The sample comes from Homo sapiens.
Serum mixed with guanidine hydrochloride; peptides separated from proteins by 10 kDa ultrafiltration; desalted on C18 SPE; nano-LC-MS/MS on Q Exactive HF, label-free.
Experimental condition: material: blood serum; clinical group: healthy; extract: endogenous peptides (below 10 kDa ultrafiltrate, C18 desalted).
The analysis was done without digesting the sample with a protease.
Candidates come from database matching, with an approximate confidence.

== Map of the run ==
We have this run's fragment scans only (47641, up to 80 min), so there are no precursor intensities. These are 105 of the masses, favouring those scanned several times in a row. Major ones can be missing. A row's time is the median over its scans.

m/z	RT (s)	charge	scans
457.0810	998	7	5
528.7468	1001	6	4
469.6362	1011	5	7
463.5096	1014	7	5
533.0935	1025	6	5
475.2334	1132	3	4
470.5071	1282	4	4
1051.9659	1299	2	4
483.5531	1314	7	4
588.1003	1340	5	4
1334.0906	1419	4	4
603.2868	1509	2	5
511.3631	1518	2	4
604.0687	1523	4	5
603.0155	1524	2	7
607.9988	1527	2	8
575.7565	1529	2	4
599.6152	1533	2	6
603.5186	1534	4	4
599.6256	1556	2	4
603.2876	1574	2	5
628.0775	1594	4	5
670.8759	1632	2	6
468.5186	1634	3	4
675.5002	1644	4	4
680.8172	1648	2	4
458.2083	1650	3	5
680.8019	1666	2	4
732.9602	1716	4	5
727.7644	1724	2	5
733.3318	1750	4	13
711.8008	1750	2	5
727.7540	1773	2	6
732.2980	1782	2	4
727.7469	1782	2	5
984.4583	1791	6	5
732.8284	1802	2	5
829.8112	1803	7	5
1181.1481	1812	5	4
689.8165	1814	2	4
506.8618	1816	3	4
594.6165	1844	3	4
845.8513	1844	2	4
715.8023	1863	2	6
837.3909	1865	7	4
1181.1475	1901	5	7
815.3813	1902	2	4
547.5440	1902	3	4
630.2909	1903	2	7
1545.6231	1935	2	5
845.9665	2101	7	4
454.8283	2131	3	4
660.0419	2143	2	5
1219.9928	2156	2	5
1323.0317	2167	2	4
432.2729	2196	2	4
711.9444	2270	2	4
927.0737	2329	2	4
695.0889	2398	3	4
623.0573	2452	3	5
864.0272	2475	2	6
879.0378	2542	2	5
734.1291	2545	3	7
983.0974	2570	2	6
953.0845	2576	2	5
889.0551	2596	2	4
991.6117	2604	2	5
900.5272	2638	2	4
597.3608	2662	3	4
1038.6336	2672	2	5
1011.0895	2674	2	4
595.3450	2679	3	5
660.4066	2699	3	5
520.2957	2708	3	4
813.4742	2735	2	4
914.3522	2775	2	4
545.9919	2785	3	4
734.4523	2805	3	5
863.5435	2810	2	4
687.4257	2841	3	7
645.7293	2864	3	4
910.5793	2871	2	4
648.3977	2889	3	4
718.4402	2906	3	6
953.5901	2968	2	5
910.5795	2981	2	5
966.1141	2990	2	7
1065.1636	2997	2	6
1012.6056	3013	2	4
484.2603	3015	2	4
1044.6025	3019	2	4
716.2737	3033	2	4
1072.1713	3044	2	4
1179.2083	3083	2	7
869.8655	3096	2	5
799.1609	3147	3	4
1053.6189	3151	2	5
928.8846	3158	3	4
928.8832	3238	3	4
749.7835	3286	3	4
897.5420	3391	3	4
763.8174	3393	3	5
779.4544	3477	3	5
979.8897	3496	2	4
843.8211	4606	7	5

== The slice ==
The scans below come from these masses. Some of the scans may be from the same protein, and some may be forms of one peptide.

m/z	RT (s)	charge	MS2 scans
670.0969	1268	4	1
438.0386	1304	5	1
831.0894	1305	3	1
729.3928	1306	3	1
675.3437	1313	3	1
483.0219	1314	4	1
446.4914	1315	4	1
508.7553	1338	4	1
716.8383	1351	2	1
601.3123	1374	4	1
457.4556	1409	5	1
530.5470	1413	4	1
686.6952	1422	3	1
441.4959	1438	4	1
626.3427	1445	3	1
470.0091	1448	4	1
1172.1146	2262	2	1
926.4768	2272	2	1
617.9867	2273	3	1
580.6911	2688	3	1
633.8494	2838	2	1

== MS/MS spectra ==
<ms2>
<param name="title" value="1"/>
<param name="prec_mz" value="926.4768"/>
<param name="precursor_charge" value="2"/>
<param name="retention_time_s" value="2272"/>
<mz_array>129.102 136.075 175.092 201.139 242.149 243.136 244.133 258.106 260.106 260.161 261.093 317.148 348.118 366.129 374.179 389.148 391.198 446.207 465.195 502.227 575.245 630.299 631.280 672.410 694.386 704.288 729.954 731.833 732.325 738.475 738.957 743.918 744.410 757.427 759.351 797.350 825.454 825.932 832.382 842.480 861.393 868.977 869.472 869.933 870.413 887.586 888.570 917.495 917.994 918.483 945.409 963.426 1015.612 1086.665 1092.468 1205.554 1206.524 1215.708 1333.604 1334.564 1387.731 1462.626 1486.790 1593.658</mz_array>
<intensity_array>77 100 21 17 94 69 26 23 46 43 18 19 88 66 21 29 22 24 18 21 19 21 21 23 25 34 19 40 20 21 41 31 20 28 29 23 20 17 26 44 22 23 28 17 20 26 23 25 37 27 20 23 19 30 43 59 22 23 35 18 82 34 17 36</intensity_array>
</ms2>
Ranking:
1) DSYVGDEAQSKRGILTL (90%)
Interpreted peaks: [(1015.612, "y(9)"), (1086.665, "y(10)"), (1215.708, "y(11)"), (1387.731, "y(13)"), (694.386, "y(13)^2"), (743.918, "y(14)^2"), (825.454, "y(15)^2"), (868.977, "y(16)^2"), (366.129, "b(3)"), (465.195, "b(4)"), (348.118, "b(3)-H2O"), (136.075, "immonium Y"), (869.472, "y(16)^2 iso1")]

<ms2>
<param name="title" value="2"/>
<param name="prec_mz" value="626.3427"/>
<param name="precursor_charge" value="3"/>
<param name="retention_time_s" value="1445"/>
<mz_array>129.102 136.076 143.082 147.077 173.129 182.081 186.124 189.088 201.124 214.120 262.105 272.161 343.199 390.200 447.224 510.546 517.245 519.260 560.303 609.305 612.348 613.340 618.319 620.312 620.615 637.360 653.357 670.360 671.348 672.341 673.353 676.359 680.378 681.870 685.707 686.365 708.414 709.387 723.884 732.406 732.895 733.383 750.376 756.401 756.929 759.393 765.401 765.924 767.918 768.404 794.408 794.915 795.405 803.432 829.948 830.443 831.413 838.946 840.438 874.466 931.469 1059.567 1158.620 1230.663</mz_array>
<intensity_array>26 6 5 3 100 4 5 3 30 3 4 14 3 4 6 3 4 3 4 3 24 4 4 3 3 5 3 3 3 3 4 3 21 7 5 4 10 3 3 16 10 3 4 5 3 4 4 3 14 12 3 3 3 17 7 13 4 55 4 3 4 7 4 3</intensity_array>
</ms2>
Ranking:
1) SIAAATGFVKKDQLGKNE (99%)
Interpreted peaks: [(262.105, "y(2)"), (390.200, "y(3)"), (447.224, "y(4)"), (560.303, "y(5)"), (931.469, "y(8)"), (1059.567, "y(9)"), (653.357, "y(11)^2"), (681.870, "y(12)^2"), (732.406, "y(13)^2"), (767.918, "y(14)^2"), (803.432, "y(15)^2"), (838.946, "y(16)^2"), (201.124, "b(2)"), (272.161, "b(3)"), (343.199, "b(4)"), (670.360, "y(6)-H2O"), (671.348, "y(6)-NH3"), (673.353, "y(12)-NH3^2"), (723.884, "y(13)-NH3^2"), (759.393, "y(14)-NH3^2"), (794.915, "y(15)-NH3^2"), (829.948, "y(16)-H2O^2"), (830.443, "y(16)-NH3^2"), (173.129, "a(2)"), (143.082, "AA internal"), (186.124, "GK internal"), (214.120, "AAA internal")]

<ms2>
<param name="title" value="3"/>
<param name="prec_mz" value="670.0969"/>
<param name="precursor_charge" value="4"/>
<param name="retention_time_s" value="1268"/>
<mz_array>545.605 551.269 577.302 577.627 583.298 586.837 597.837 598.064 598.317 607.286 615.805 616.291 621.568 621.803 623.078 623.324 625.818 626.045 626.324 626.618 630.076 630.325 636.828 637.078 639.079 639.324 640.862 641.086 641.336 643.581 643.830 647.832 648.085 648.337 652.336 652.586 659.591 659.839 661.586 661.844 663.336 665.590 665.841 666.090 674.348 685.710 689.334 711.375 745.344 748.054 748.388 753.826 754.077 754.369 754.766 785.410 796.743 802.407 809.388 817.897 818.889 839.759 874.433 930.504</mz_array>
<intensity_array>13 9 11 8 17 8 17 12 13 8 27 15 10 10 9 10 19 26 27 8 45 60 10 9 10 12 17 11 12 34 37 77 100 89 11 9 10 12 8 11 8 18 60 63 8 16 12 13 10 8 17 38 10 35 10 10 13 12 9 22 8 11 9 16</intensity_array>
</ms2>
Ranking:
1) RRRGETESEEFEKLKQKQQEAA (99%)
Interpreted peaks: [(674.348, "y(6)"), (802.407, "y(7)"), (930.504, "y(8)"), (598.317, "y(15)^3"), (551.269, "b(9)^2"), (615.805, "b(10)^2"), (689.334, "b(11)^2"), (817.897, "b(13)^2"), (545.605, "b(13)^3"), (874.433, "b(14)^2"), (583.298, "b(14)^3"), (711.375, "b(17)^3"), (754.077, "b(18)^3"), (796.743, "b(19)^3"), (839.759, "b(20)^3"), (607.286, "b(10)-NH3^2"), (745.344, "b(12)-NH3^2"), (809.388, "b(13)-NH3^2"), (665.590, "precursor-H2O^4"), (665.841, "precursor-NH3^4"), (666.090, "precursor-NH3^4 iso1")]

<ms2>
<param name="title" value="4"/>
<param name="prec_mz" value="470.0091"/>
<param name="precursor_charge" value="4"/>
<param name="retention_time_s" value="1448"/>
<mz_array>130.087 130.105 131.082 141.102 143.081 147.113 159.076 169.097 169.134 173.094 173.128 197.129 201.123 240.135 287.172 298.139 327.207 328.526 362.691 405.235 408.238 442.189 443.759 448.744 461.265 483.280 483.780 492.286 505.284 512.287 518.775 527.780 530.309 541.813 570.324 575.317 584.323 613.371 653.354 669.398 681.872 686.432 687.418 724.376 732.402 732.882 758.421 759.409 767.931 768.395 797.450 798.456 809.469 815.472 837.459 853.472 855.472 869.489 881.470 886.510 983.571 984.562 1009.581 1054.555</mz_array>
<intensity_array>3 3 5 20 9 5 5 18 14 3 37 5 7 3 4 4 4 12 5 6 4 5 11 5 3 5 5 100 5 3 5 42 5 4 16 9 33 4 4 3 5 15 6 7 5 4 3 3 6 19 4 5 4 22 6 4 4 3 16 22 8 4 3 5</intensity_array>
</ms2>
Same neutral mass as scan 2, in a different charge state and at about the same time. Recurring here: that scan's b(2), y(11)^2, y(12)^2 and y(13)^2.
Ranking:
1) SIAAATGFVKKDQLGKNE (90%)
Interpreted peaks: [(653.354, "y(11)^2"), (681.872, "y(12)^2"), (732.402, "y(13)^2"), (512.287, "y(14)^3"), (201.123, "b(2)"), (759.409, "y(14)-NH3^2"), (173.128, "a(2)")]

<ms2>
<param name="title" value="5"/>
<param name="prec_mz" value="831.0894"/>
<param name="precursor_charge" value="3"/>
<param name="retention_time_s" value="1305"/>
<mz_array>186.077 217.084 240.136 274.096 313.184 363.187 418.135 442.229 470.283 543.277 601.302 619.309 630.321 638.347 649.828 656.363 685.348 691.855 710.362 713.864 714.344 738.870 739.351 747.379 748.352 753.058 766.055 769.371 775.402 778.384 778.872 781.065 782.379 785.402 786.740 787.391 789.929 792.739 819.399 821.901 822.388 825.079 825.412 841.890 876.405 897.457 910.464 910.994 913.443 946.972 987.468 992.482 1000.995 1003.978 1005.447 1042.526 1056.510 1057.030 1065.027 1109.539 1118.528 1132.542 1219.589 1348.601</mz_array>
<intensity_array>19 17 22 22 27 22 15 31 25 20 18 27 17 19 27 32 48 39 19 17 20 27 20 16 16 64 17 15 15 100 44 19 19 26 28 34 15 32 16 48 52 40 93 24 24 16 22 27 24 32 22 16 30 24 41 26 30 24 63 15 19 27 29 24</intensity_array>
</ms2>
Ranking:
1) RLRLREDENAEPVGTTYQKTD (90%)
Interpreted peaks: [(363.187, "y(3)"), (913.443, "y(8)"), (1109.539, "y(10)"), (470.283, "b(7)^2"), (691.855, "b(11)^2"), (789.929, "b(13)^2"), (1000.995, "b(17)^2"), (1065.027, "b(18)^2"), (217.084, "y(2)-H2O"), (910.464, "b(16)-H2O^2"), (992.482, "b(17)-NH3^2"), (1056.510, "b(18)-NH3^2"), (825.079, "precursor-H2O^3"), (825.412, "precursor-NH3^3"), (619.309, "PVGTTY internal")]

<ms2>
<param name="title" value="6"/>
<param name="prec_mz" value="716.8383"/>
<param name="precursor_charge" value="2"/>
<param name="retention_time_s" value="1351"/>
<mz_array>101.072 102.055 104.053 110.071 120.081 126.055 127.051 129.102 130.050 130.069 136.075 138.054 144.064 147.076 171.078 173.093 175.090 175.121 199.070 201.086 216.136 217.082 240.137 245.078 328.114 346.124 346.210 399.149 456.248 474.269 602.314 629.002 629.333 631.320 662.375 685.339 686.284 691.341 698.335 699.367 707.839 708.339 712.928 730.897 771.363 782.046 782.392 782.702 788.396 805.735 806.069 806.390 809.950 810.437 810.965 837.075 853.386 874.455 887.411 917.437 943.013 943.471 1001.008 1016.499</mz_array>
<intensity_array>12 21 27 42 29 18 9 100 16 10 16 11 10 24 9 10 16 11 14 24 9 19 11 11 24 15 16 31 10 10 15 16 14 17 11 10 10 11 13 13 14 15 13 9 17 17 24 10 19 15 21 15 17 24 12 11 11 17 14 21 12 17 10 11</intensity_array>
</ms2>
Ranking:
1) ESEAVEWQQKAQ (99%)
Interpreted peaks: [(147.076, "y(1)"), (346.210, "y(3)"), (474.269, "y(4)"), (602.314, "y(5)"), (788.396, "y(6)"), (917.437, "y(7)"), (1016.499, "y(8)"), (217.082, "b(2)"), (346.124, "b(3)"), (130.050, "y(1)-NH3"), (201.086, "y(2)-NH3"), (771.363, "y(6)-NH3"), (199.070, "b(2)-H2O"), (328.114, "b(3)-H2O"), (399.149, "b(4)-H2O"), (102.055, "a(1)"), (707.839, "precursor-H2O^2"), (708.339, "precursor-NH3^2"), (101.072, "immonium Q")]

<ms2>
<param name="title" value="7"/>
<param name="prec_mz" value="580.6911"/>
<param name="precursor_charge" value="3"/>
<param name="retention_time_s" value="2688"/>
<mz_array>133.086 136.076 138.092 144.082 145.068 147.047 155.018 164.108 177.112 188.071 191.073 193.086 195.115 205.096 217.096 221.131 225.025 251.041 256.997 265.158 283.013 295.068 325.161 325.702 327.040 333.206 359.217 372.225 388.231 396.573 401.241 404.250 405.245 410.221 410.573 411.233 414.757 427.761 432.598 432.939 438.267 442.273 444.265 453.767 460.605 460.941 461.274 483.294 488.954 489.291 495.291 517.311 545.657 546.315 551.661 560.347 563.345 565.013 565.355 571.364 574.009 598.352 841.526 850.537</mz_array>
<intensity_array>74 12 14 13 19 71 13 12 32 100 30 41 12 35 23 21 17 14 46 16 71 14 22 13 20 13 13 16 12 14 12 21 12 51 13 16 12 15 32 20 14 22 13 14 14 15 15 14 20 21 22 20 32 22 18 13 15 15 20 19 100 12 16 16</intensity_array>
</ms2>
Ranking: not identified

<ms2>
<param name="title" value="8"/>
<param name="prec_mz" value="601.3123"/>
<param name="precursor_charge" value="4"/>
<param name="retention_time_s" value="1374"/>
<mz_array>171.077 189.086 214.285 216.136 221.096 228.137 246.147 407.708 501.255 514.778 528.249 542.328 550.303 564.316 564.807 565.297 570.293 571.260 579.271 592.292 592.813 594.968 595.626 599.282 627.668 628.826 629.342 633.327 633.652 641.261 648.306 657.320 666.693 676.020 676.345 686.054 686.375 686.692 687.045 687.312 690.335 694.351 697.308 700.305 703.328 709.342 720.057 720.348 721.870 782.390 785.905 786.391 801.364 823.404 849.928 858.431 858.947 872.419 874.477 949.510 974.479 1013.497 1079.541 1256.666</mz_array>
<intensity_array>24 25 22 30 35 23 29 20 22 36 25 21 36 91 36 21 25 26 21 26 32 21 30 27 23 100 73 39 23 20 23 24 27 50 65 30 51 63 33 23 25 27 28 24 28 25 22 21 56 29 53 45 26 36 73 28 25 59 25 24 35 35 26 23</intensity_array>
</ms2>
Ranking:
1) ARQKKESEAVEWQQKAQMVQ (90%)
Interpreted peaks: [(246.147, "y(2)"), (514.778, "b(9)^2"), (564.316, "b(10)^2"), (1256.666, "b(11)"), (628.826, "b(11)^2"), (721.870, "b(12)^2"), (785.905, "b(13)^2"), (849.928, "b(14)^2"), (949.510, "b(16)^2"), (633.327, "b(16)^3"), (676.020, "b(17)^3"), (1079.541, "y(18)-NH3^2")]

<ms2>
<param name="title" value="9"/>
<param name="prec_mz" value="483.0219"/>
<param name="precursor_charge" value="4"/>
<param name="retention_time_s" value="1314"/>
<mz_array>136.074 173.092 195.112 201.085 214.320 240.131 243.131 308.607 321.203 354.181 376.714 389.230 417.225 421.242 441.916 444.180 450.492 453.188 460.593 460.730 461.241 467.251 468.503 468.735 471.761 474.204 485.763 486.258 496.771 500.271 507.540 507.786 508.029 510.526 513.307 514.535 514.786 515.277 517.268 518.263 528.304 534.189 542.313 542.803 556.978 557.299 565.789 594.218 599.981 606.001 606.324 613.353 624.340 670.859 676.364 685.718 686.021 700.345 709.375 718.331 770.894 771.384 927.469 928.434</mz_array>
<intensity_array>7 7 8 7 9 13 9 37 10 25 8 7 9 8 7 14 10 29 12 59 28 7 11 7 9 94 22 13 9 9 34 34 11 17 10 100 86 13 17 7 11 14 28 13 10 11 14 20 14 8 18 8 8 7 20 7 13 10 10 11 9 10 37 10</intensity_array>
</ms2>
Ranking:
1) RVKEKEAELKEAEKEL (90%)
Interpreted peaks: [(389.230, "y(3)"), (513.307, "b(4)"), (321.203, "b(5)^2"), (421.242, "b(7)^2"), (485.763, "b(8)^2"), (542.313, "b(9)^2"), (556.978, "b(14)^3"), (599.981, "b(15)^3"), (243.131, "y(2)-H2O"), (500.271, "y(4)-H2O"), (700.345, "y(6)-H2O"), (471.761, "y(8)-NH3^2"), (376.714, "b(6)-H2O^2")]

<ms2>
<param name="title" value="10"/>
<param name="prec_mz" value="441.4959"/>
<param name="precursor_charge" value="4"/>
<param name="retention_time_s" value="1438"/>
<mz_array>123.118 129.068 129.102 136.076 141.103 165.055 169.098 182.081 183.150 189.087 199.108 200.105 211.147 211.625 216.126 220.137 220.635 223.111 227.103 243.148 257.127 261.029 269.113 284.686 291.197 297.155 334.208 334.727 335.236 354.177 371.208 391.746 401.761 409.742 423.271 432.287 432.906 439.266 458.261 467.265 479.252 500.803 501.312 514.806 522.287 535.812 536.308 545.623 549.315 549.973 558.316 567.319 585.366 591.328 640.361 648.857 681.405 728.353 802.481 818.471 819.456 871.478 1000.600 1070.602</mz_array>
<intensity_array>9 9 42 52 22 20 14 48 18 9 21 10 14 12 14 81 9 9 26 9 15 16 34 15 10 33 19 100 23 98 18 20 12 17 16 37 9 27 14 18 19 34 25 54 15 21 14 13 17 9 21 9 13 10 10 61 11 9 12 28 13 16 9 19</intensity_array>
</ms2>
Ranking:
1) PAQGIPEAKVRHPLSY (99%)
Interpreted peaks: [(182.081, "y(1)"), (269.113, "y(2)"), (479.252, "y(4)"), (871.478, "y(7)"), (1070.602, "y(9)"), (535.812, "y(9)^2"), (648.857, "y(11)^2"), (432.906, "y(11)^3"), (169.098, "b(2)"), (297.155, "b(3)"), (354.177, "b(4)"), (467.265, "b(5)"), (591.328, "y(10)-H2O^2"), (141.103, "a(2)"), (439.266, "a(5)"), (257.127, "AQG internal"), (681.405, "PEAKVR internal"), (136.076, "immonium Y")]

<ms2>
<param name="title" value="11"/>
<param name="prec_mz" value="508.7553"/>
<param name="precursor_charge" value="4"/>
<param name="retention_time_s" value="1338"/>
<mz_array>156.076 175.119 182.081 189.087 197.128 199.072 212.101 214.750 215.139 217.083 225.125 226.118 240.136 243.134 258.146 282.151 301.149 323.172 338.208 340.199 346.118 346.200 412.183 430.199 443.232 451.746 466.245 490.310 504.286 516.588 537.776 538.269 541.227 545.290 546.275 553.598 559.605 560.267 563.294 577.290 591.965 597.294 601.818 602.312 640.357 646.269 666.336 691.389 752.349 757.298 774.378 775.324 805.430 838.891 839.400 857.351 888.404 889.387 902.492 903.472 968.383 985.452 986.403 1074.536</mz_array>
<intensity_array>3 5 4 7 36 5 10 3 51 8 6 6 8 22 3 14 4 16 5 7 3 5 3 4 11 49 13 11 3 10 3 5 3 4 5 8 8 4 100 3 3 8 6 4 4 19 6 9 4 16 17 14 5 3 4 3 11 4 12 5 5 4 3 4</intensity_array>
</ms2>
Ranking:
1) EILESEEKGDPNKPSGFR (99%)
Interpreted peaks: [(175.119, "y(1)"), (466.245, "y(4)"), (563.294, "y(5)"), (282.151, "y(5)^2"), (691.389, "y(6)"), (346.200, "y(6)^2"), (805.430, "y(7)"), (902.492, "y(8)"), (451.746, "y(8)^2"), (1074.536, "y(10)"), (537.776, "y(10)^2"), (601.818, "y(11)^2"), (666.336, "y(12)^2"), (774.378, "y(14)^2"), (516.588, "y(14)^3"), (838.891, "y(15)^2"), (559.605, "y(15)^3"), (597.294, "y(16)^3"), (243.134, "b(2)"), (545.290, "y(5)-H2O"), (546.275, "y(5)-NH3"), (443.232, "y(8)-NH3^2"), (225.125, "b(2)-H2O"), (338.208, "b(3)-H2O"), (215.139, "a(2)"), (189.087, "ES-CO internal"), (199.072, "ES-H2O internal"), (217.083, "ES internal"), (240.136, "EK-H2O internal"), (258.146, "EK internal"), (301.149, "KGD internal"), (340.199, "PNK internal"), (839.400, "y(15)^2 iso1")]

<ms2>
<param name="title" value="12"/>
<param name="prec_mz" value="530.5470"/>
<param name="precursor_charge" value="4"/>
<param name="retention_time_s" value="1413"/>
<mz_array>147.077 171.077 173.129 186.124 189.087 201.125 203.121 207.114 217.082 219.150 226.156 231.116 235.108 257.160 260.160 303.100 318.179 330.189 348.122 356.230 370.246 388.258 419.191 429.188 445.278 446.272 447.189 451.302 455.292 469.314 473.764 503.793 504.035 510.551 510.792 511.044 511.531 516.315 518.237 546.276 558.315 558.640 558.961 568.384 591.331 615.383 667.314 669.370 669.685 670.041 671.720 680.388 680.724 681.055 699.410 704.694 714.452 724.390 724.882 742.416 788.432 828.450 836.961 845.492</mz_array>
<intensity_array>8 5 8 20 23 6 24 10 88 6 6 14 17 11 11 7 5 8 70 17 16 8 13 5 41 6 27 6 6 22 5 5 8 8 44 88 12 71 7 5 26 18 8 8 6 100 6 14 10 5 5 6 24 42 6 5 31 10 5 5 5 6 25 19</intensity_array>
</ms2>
Ranking:
1) ISFVPKETGEHLVHVKKNG (99%)
Interpreted peaks: [(318.179, "y(3)"), (446.272, "y(4)"), (516.315, "y(9)^2"), (724.390, "y(13)^2"), (788.432, "y(14)^2"), (836.961, "y(15)^2"), (558.315, "y(15)^3"), (591.331, "y(16)^3"), (669.370, "y(18)^3"), (201.125, "b(2)"), (558.640, "b(15)^3"), (330.189, "b(3)-H2O"), (828.450, "b(15)-H2O^2"), (173.129, "a(2)")]

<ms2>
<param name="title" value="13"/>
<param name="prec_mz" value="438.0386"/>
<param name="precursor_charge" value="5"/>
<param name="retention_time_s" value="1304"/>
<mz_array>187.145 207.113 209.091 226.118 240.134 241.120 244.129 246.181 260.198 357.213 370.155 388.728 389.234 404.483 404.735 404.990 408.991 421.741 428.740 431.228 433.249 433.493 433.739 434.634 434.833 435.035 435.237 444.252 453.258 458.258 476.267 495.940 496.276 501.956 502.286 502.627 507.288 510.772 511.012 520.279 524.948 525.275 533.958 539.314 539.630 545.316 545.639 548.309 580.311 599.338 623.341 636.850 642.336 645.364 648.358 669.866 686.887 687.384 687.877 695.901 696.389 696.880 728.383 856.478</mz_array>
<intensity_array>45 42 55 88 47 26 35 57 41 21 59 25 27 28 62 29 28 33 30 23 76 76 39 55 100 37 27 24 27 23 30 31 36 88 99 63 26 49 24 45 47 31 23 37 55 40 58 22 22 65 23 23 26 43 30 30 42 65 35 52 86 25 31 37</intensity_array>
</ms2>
Ranking:
1) KEEVKSFMDRKKGFTEVK (90%)
Interpreted peaks: [(246.181, "y(2)"), (476.267, "y(4)"), (623.341, "y(5)"), (404.735, "y(7)^2"), (669.866, "y(11)^2"), (495.940, "y(12)^3"), (524.948, "y(13)^3"), (357.213, "y(3)-H2O"), (458.258, "y(4)-H2O"), (240.134, "b(2)-H2O"), (241.120, "b(2)-NH3"), (370.155, "b(3)-NH3"), (434.634, "precursor-NH3^5"), (434.833, "precursor-NH3^5 iso1"), (435.035, "precursor-NH3^5 iso2"), (435.237, "precursor-NH3^5 iso3"), (496.276, "y(12)^3 iso1")]

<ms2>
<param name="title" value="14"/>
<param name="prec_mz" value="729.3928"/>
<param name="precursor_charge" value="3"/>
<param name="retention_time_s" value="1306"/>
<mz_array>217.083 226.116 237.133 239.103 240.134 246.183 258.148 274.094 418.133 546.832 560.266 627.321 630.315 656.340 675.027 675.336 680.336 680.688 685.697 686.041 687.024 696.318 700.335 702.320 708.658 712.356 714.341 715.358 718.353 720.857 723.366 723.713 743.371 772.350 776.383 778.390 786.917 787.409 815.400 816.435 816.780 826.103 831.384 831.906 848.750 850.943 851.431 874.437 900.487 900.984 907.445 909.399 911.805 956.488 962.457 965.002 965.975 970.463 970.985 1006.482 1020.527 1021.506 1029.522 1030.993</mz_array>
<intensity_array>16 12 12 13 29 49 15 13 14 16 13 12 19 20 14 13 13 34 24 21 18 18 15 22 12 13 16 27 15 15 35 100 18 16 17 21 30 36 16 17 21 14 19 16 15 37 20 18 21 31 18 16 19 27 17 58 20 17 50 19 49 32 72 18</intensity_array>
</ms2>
Ranking:
1) KEEVKSFMDRKKGFTEVK (90%)
Interpreted peaks: [(246.183, "y(2)"), (546.832, "y(9)^2"), (786.917, "y(13)^2"), (850.943, "y(14)^2"), (900.487, "y(15)^2"), (965.002, "y(16)^2"), (1029.522, "y(17)^2"), (258.148, "b(2)"), (970.985, "b(16)^2"), (1020.527, "b(17)^2"), (778.390, "y(13)-NH3^2"), (956.488, "y(16)-NH3^2"), (240.134, "b(2)-H2O"), (962.457, "b(8)-NH3"), (723.713, "precursor-NH3^3"), (900.984, "y(15)^2 iso1")]

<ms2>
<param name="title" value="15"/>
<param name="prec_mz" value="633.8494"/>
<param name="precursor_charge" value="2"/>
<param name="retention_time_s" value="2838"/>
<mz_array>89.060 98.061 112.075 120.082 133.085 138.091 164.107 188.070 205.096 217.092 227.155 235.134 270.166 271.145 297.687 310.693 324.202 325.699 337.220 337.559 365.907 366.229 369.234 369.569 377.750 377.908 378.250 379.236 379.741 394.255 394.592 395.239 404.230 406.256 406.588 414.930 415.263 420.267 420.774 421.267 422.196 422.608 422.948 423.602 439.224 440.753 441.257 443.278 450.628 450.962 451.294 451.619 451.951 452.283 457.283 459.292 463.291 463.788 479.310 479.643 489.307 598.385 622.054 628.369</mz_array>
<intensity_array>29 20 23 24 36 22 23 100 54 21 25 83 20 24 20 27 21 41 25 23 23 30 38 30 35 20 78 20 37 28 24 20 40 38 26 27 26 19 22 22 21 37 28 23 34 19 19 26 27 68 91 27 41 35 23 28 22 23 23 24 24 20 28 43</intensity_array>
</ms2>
Ranking: no peptide assigned

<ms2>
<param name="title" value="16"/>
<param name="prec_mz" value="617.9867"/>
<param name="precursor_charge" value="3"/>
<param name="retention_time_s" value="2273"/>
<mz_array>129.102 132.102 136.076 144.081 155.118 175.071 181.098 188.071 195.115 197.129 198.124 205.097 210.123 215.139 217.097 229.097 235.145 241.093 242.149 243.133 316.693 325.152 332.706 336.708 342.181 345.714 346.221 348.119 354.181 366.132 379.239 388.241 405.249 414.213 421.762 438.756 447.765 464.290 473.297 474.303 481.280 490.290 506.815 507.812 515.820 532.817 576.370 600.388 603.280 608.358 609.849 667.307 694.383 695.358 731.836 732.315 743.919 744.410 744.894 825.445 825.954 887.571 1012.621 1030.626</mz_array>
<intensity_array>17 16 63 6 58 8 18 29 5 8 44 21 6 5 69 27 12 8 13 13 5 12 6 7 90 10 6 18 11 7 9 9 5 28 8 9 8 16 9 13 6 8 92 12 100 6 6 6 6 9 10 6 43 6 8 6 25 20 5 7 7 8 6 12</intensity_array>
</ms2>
Same neutral mass as scan 1, at another charge and at about the same time. The peaks in common include that scan's b(3), y(13)^2, y(14)^2 and y(15)^2.
Ranking:
1) DSYVGDEAQSKRGILTL (90%)
Interpreted peaks: [(132.102, "y(1)"), (887.571, "y(8)"), (608.358, "y(11)^2"), (694.383, "y(13)^2"), (743.919, "y(14)^2"), (825.445, "y(15)^2"), (366.132, "b(3)"), (215.139, "y(2)-H2O"), (348.119, "b(3)-H2O"), (175.071, "a(2)"), (136.076, "immonium Y")]

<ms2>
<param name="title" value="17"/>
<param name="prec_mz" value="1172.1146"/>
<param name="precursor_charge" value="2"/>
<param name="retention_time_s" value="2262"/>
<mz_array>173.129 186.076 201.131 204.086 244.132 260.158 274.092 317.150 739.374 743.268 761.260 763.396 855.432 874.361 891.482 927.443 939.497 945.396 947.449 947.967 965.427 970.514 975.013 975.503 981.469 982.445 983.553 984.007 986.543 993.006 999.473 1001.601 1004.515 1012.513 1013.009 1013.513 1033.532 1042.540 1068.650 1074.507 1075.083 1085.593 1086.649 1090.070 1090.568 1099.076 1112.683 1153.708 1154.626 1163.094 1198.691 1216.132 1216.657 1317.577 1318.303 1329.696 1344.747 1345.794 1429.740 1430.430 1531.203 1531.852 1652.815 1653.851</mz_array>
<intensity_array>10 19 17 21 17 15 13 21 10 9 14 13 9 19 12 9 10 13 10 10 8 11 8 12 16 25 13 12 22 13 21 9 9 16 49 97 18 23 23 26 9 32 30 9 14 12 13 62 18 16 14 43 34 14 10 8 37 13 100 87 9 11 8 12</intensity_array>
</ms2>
Ranking:
1) QEKQELNEPPKQSTSFLVLQ (60%)
Interpreted peaks: [(260.158, "y(2)"), (1344.747, "y(12)"), (999.473, "b(8)"), (993.006, "b(17)^2"), (1042.540, "b(18)^2"), (1099.076, "b(19)^2"), (970.514, "y(17)-H2O^2"), (739.374, "b(6)-NH3"), (981.469, "b(8)-H2O"), (982.445, "b(8)-NH3"), (927.443, "b(16)-H2O^2"), (984.007, "b(17)-H2O^2"), (1033.532, "b(18)-H2O^2"), (1090.070, "b(19)-H2O^2"), (1090.568, "b(19)-NH3^2"), (1163.094, "precursor-H2O^2")]

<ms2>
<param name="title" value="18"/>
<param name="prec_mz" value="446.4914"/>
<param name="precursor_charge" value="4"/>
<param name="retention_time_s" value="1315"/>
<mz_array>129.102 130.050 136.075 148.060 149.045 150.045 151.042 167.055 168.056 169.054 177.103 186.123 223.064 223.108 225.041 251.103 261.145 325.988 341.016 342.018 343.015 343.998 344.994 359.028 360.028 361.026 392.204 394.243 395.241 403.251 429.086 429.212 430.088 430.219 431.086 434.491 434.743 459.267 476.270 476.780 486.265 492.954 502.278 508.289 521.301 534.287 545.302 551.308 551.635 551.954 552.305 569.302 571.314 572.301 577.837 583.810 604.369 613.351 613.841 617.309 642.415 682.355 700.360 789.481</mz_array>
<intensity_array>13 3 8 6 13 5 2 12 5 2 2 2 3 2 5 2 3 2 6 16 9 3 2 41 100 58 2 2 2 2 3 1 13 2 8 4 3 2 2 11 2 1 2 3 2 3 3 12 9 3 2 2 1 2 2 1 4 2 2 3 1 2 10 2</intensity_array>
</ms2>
Ranking:
1) MERLSVDYGKKSKLE (90%)
Interpreted peaks: [(148.060, "y(1)"), (261.145, "y(2)"), (476.270, "y(4)"), (604.369, "y(5)"), (789.481, "y(7)"), (395.241, "y(7)^2"), (476.780, "y(8)^2"), (534.287, "y(9)^2"), (508.289, "y(13)^3"), (551.308, "y(14)^3"), (617.309, "b(5)"), (130.050, "y(1)-H2O"), (136.075, "immonium Y")]

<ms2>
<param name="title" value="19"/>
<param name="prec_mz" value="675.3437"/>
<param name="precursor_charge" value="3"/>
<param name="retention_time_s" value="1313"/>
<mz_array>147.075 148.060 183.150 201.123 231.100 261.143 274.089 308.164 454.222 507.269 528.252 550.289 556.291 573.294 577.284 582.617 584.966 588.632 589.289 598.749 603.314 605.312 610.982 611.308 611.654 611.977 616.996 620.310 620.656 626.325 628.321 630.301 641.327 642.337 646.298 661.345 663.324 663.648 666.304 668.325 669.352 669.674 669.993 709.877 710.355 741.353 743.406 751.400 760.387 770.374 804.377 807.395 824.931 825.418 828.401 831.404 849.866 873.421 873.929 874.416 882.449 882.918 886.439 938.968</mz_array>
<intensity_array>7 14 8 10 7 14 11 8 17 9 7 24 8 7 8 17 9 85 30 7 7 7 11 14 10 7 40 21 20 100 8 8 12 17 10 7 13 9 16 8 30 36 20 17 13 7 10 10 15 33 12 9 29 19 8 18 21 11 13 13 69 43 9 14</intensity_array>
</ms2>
Ranking:
1) ARGENLEHLRNKTEDLE (99%)
Interpreted peaks: [(148.060, "y(1)"), (261.143, "y(2)"), (528.252, "b(5)"), (641.327, "b(6)"), (770.374, "b(7)"), (454.222, "b(8)^2"), (709.877, "b(12)^2"), (824.931, "b(14)^2"), (882.449, "b(15)^2"), (938.968, "b(16)^2"), (550.289, "y(9)-H2O^2"), (751.400, "b(13)-H2O^2"), (873.421, "b(15)-H2O^2"), (873.929, "b(15)-NH3^2"), (669.352, "precursor-H2O^3"), (669.674, "precursor-NH3^3")]

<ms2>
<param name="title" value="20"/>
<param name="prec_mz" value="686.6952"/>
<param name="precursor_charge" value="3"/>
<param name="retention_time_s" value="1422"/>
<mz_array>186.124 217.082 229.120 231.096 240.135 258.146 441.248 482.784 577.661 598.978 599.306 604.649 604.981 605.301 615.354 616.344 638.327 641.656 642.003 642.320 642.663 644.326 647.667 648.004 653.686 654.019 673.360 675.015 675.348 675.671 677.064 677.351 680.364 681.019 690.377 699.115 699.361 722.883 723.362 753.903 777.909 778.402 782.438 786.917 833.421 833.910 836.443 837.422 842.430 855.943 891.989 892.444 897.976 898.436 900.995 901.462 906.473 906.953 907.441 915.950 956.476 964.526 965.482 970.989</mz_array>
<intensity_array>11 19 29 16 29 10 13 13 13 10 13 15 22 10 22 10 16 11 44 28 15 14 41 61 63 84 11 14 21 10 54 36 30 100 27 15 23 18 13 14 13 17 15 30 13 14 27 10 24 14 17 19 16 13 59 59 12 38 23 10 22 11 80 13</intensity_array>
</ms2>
Compared with scan 14, this peptide measures about 128.09 Da lighter. The peaks in common include that scan's b(2) and b(16)^2. Moved by the same mass, divided by the ion's charge: scan 14's y(9)^2 to 482.784 (y(8)^2 here), y(15)^2 to 836.443 (y(14)^2 here), y(17)^2 to 965.482 (y(16)^2 here).
Ranking:
1) KEEVKSFMDRKKGFTEV (99%)
Interpreted peaks: [(680.364, "y(6)"), (482.784, "y(8)^2"), (786.917, "y(13)^2"), (836.443, "y(14)^2"), (965.482, "y(16)^2"), (258.146, "b(2)"), (753.903, "b(12)^2"), (855.943, "b(14)^2"), (906.473, "b(15)^2"), (970.989, "b(16)^2"), (229.120, "y(2)-H2O"), (777.909, "y(13)-H2O^2"), (778.402, "y(13)-NH3^2"), (892.444, "y(15)-NH3^2"), (956.476, "y(16)-H2O^2"), (240.135, "b(2)-H2O"), (897.976, "b(15)-NH3^2"), (681.019, "precursor-NH3^3")]

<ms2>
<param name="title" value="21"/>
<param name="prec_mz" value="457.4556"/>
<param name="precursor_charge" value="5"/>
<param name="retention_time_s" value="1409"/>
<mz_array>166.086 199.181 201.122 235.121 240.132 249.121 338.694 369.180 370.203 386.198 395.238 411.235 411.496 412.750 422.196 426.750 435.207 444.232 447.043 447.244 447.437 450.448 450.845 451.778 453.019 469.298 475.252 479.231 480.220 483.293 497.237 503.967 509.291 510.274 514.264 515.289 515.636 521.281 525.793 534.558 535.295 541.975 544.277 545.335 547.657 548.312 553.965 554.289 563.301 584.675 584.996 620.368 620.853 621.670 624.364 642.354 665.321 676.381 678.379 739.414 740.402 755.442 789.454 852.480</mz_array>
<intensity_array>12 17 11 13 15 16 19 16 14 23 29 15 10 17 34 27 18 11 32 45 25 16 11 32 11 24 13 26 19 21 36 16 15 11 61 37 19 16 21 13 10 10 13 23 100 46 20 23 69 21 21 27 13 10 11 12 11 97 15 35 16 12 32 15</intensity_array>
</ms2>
Ranking:
1) EEKQQPLREKDIIIKREM (90%)
Interpreted peaks: [(435.207, "y(3)"), (563.301, "y(4)"), (676.381, "y(5)"), (338.694, "y(5)^2"), (789.454, "y(6)"), (395.238, "y(6)^2"), (451.778, "y(7)^2"), (509.291, "y(8)^2"), (547.657, "y(13)^3"), (369.180, "b(3)-H2O"), (497.237, "b(4)-H2O"), (249.121, "b(4)-H2O^2"), (852.480, "b(14)-NH3^2"), (514.264, "EKQQ internal"), (739.414, "PLREKD internal")]

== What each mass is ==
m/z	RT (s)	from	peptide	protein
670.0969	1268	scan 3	RRRGETESEEFEKLKQKQQEAA	CALD1
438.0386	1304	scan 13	KEEVKSFMDRKKGFTEVK	CALD1
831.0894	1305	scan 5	RLRLREDENAEPVGTTYQKTD	DBN1
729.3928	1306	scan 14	KEEVKSFMDRKKGFTEVK	CALD1
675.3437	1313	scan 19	ARGENLEHLRNKTEDLE	VAMP8
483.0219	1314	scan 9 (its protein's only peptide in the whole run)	RVKEKEAELKEAEKEL	SEPTIN6 (or a close relative) (rests on one peptide)
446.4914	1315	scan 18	MERLSVDYGKKSKLE	TUBA1C (or a close relative)
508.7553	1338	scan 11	EILESEEKGDPNKPSGFR	PDLIM1
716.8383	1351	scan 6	ESEAVEWQQKAQ	MSN
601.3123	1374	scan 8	ARQKKESEAVEWQQKAQMVQ	MSN
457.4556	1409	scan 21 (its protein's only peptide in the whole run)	EEKQQPLREKDIIIKREM	DIAPH1 (rests on one peptide)
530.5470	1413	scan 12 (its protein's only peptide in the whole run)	ISFVPKETGEHLVHVKKNG	FLNA (rests on one peptide)
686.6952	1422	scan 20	KEEVKSFMDRKKGFTEV	CALD1
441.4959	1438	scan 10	PAQGIPEAKVRHPLSY	VSIR
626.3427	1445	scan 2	SIAAATGFVKKDQLGKNE	SNCA
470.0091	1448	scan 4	SIAAATGFVKKDQLGKNE	SNCA
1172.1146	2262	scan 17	QEKQELNEPPKQSTSFLVLQ (uncertain)	PDLIM1, if the peptide is right
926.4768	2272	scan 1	DSYVGDEAQSKRGILTL	ACTG1 (or a close relative)
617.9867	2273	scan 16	DSYVGDEAQSKRGILTL	ACTG1 (or a close relative)
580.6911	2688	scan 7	unassigned	-
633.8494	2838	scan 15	unassigned	-

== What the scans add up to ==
- Scans 3, 13, 14 and 20: 3 peptides of Caldesmon (CALD1, Q05682). These scans cover residues 475-492 and 541-562 of its 793 residues.
- Scans 6 and 8: 2 peptides of Moesin (MSN, P26038). These scans cover residues 434-453 of its 577 residues.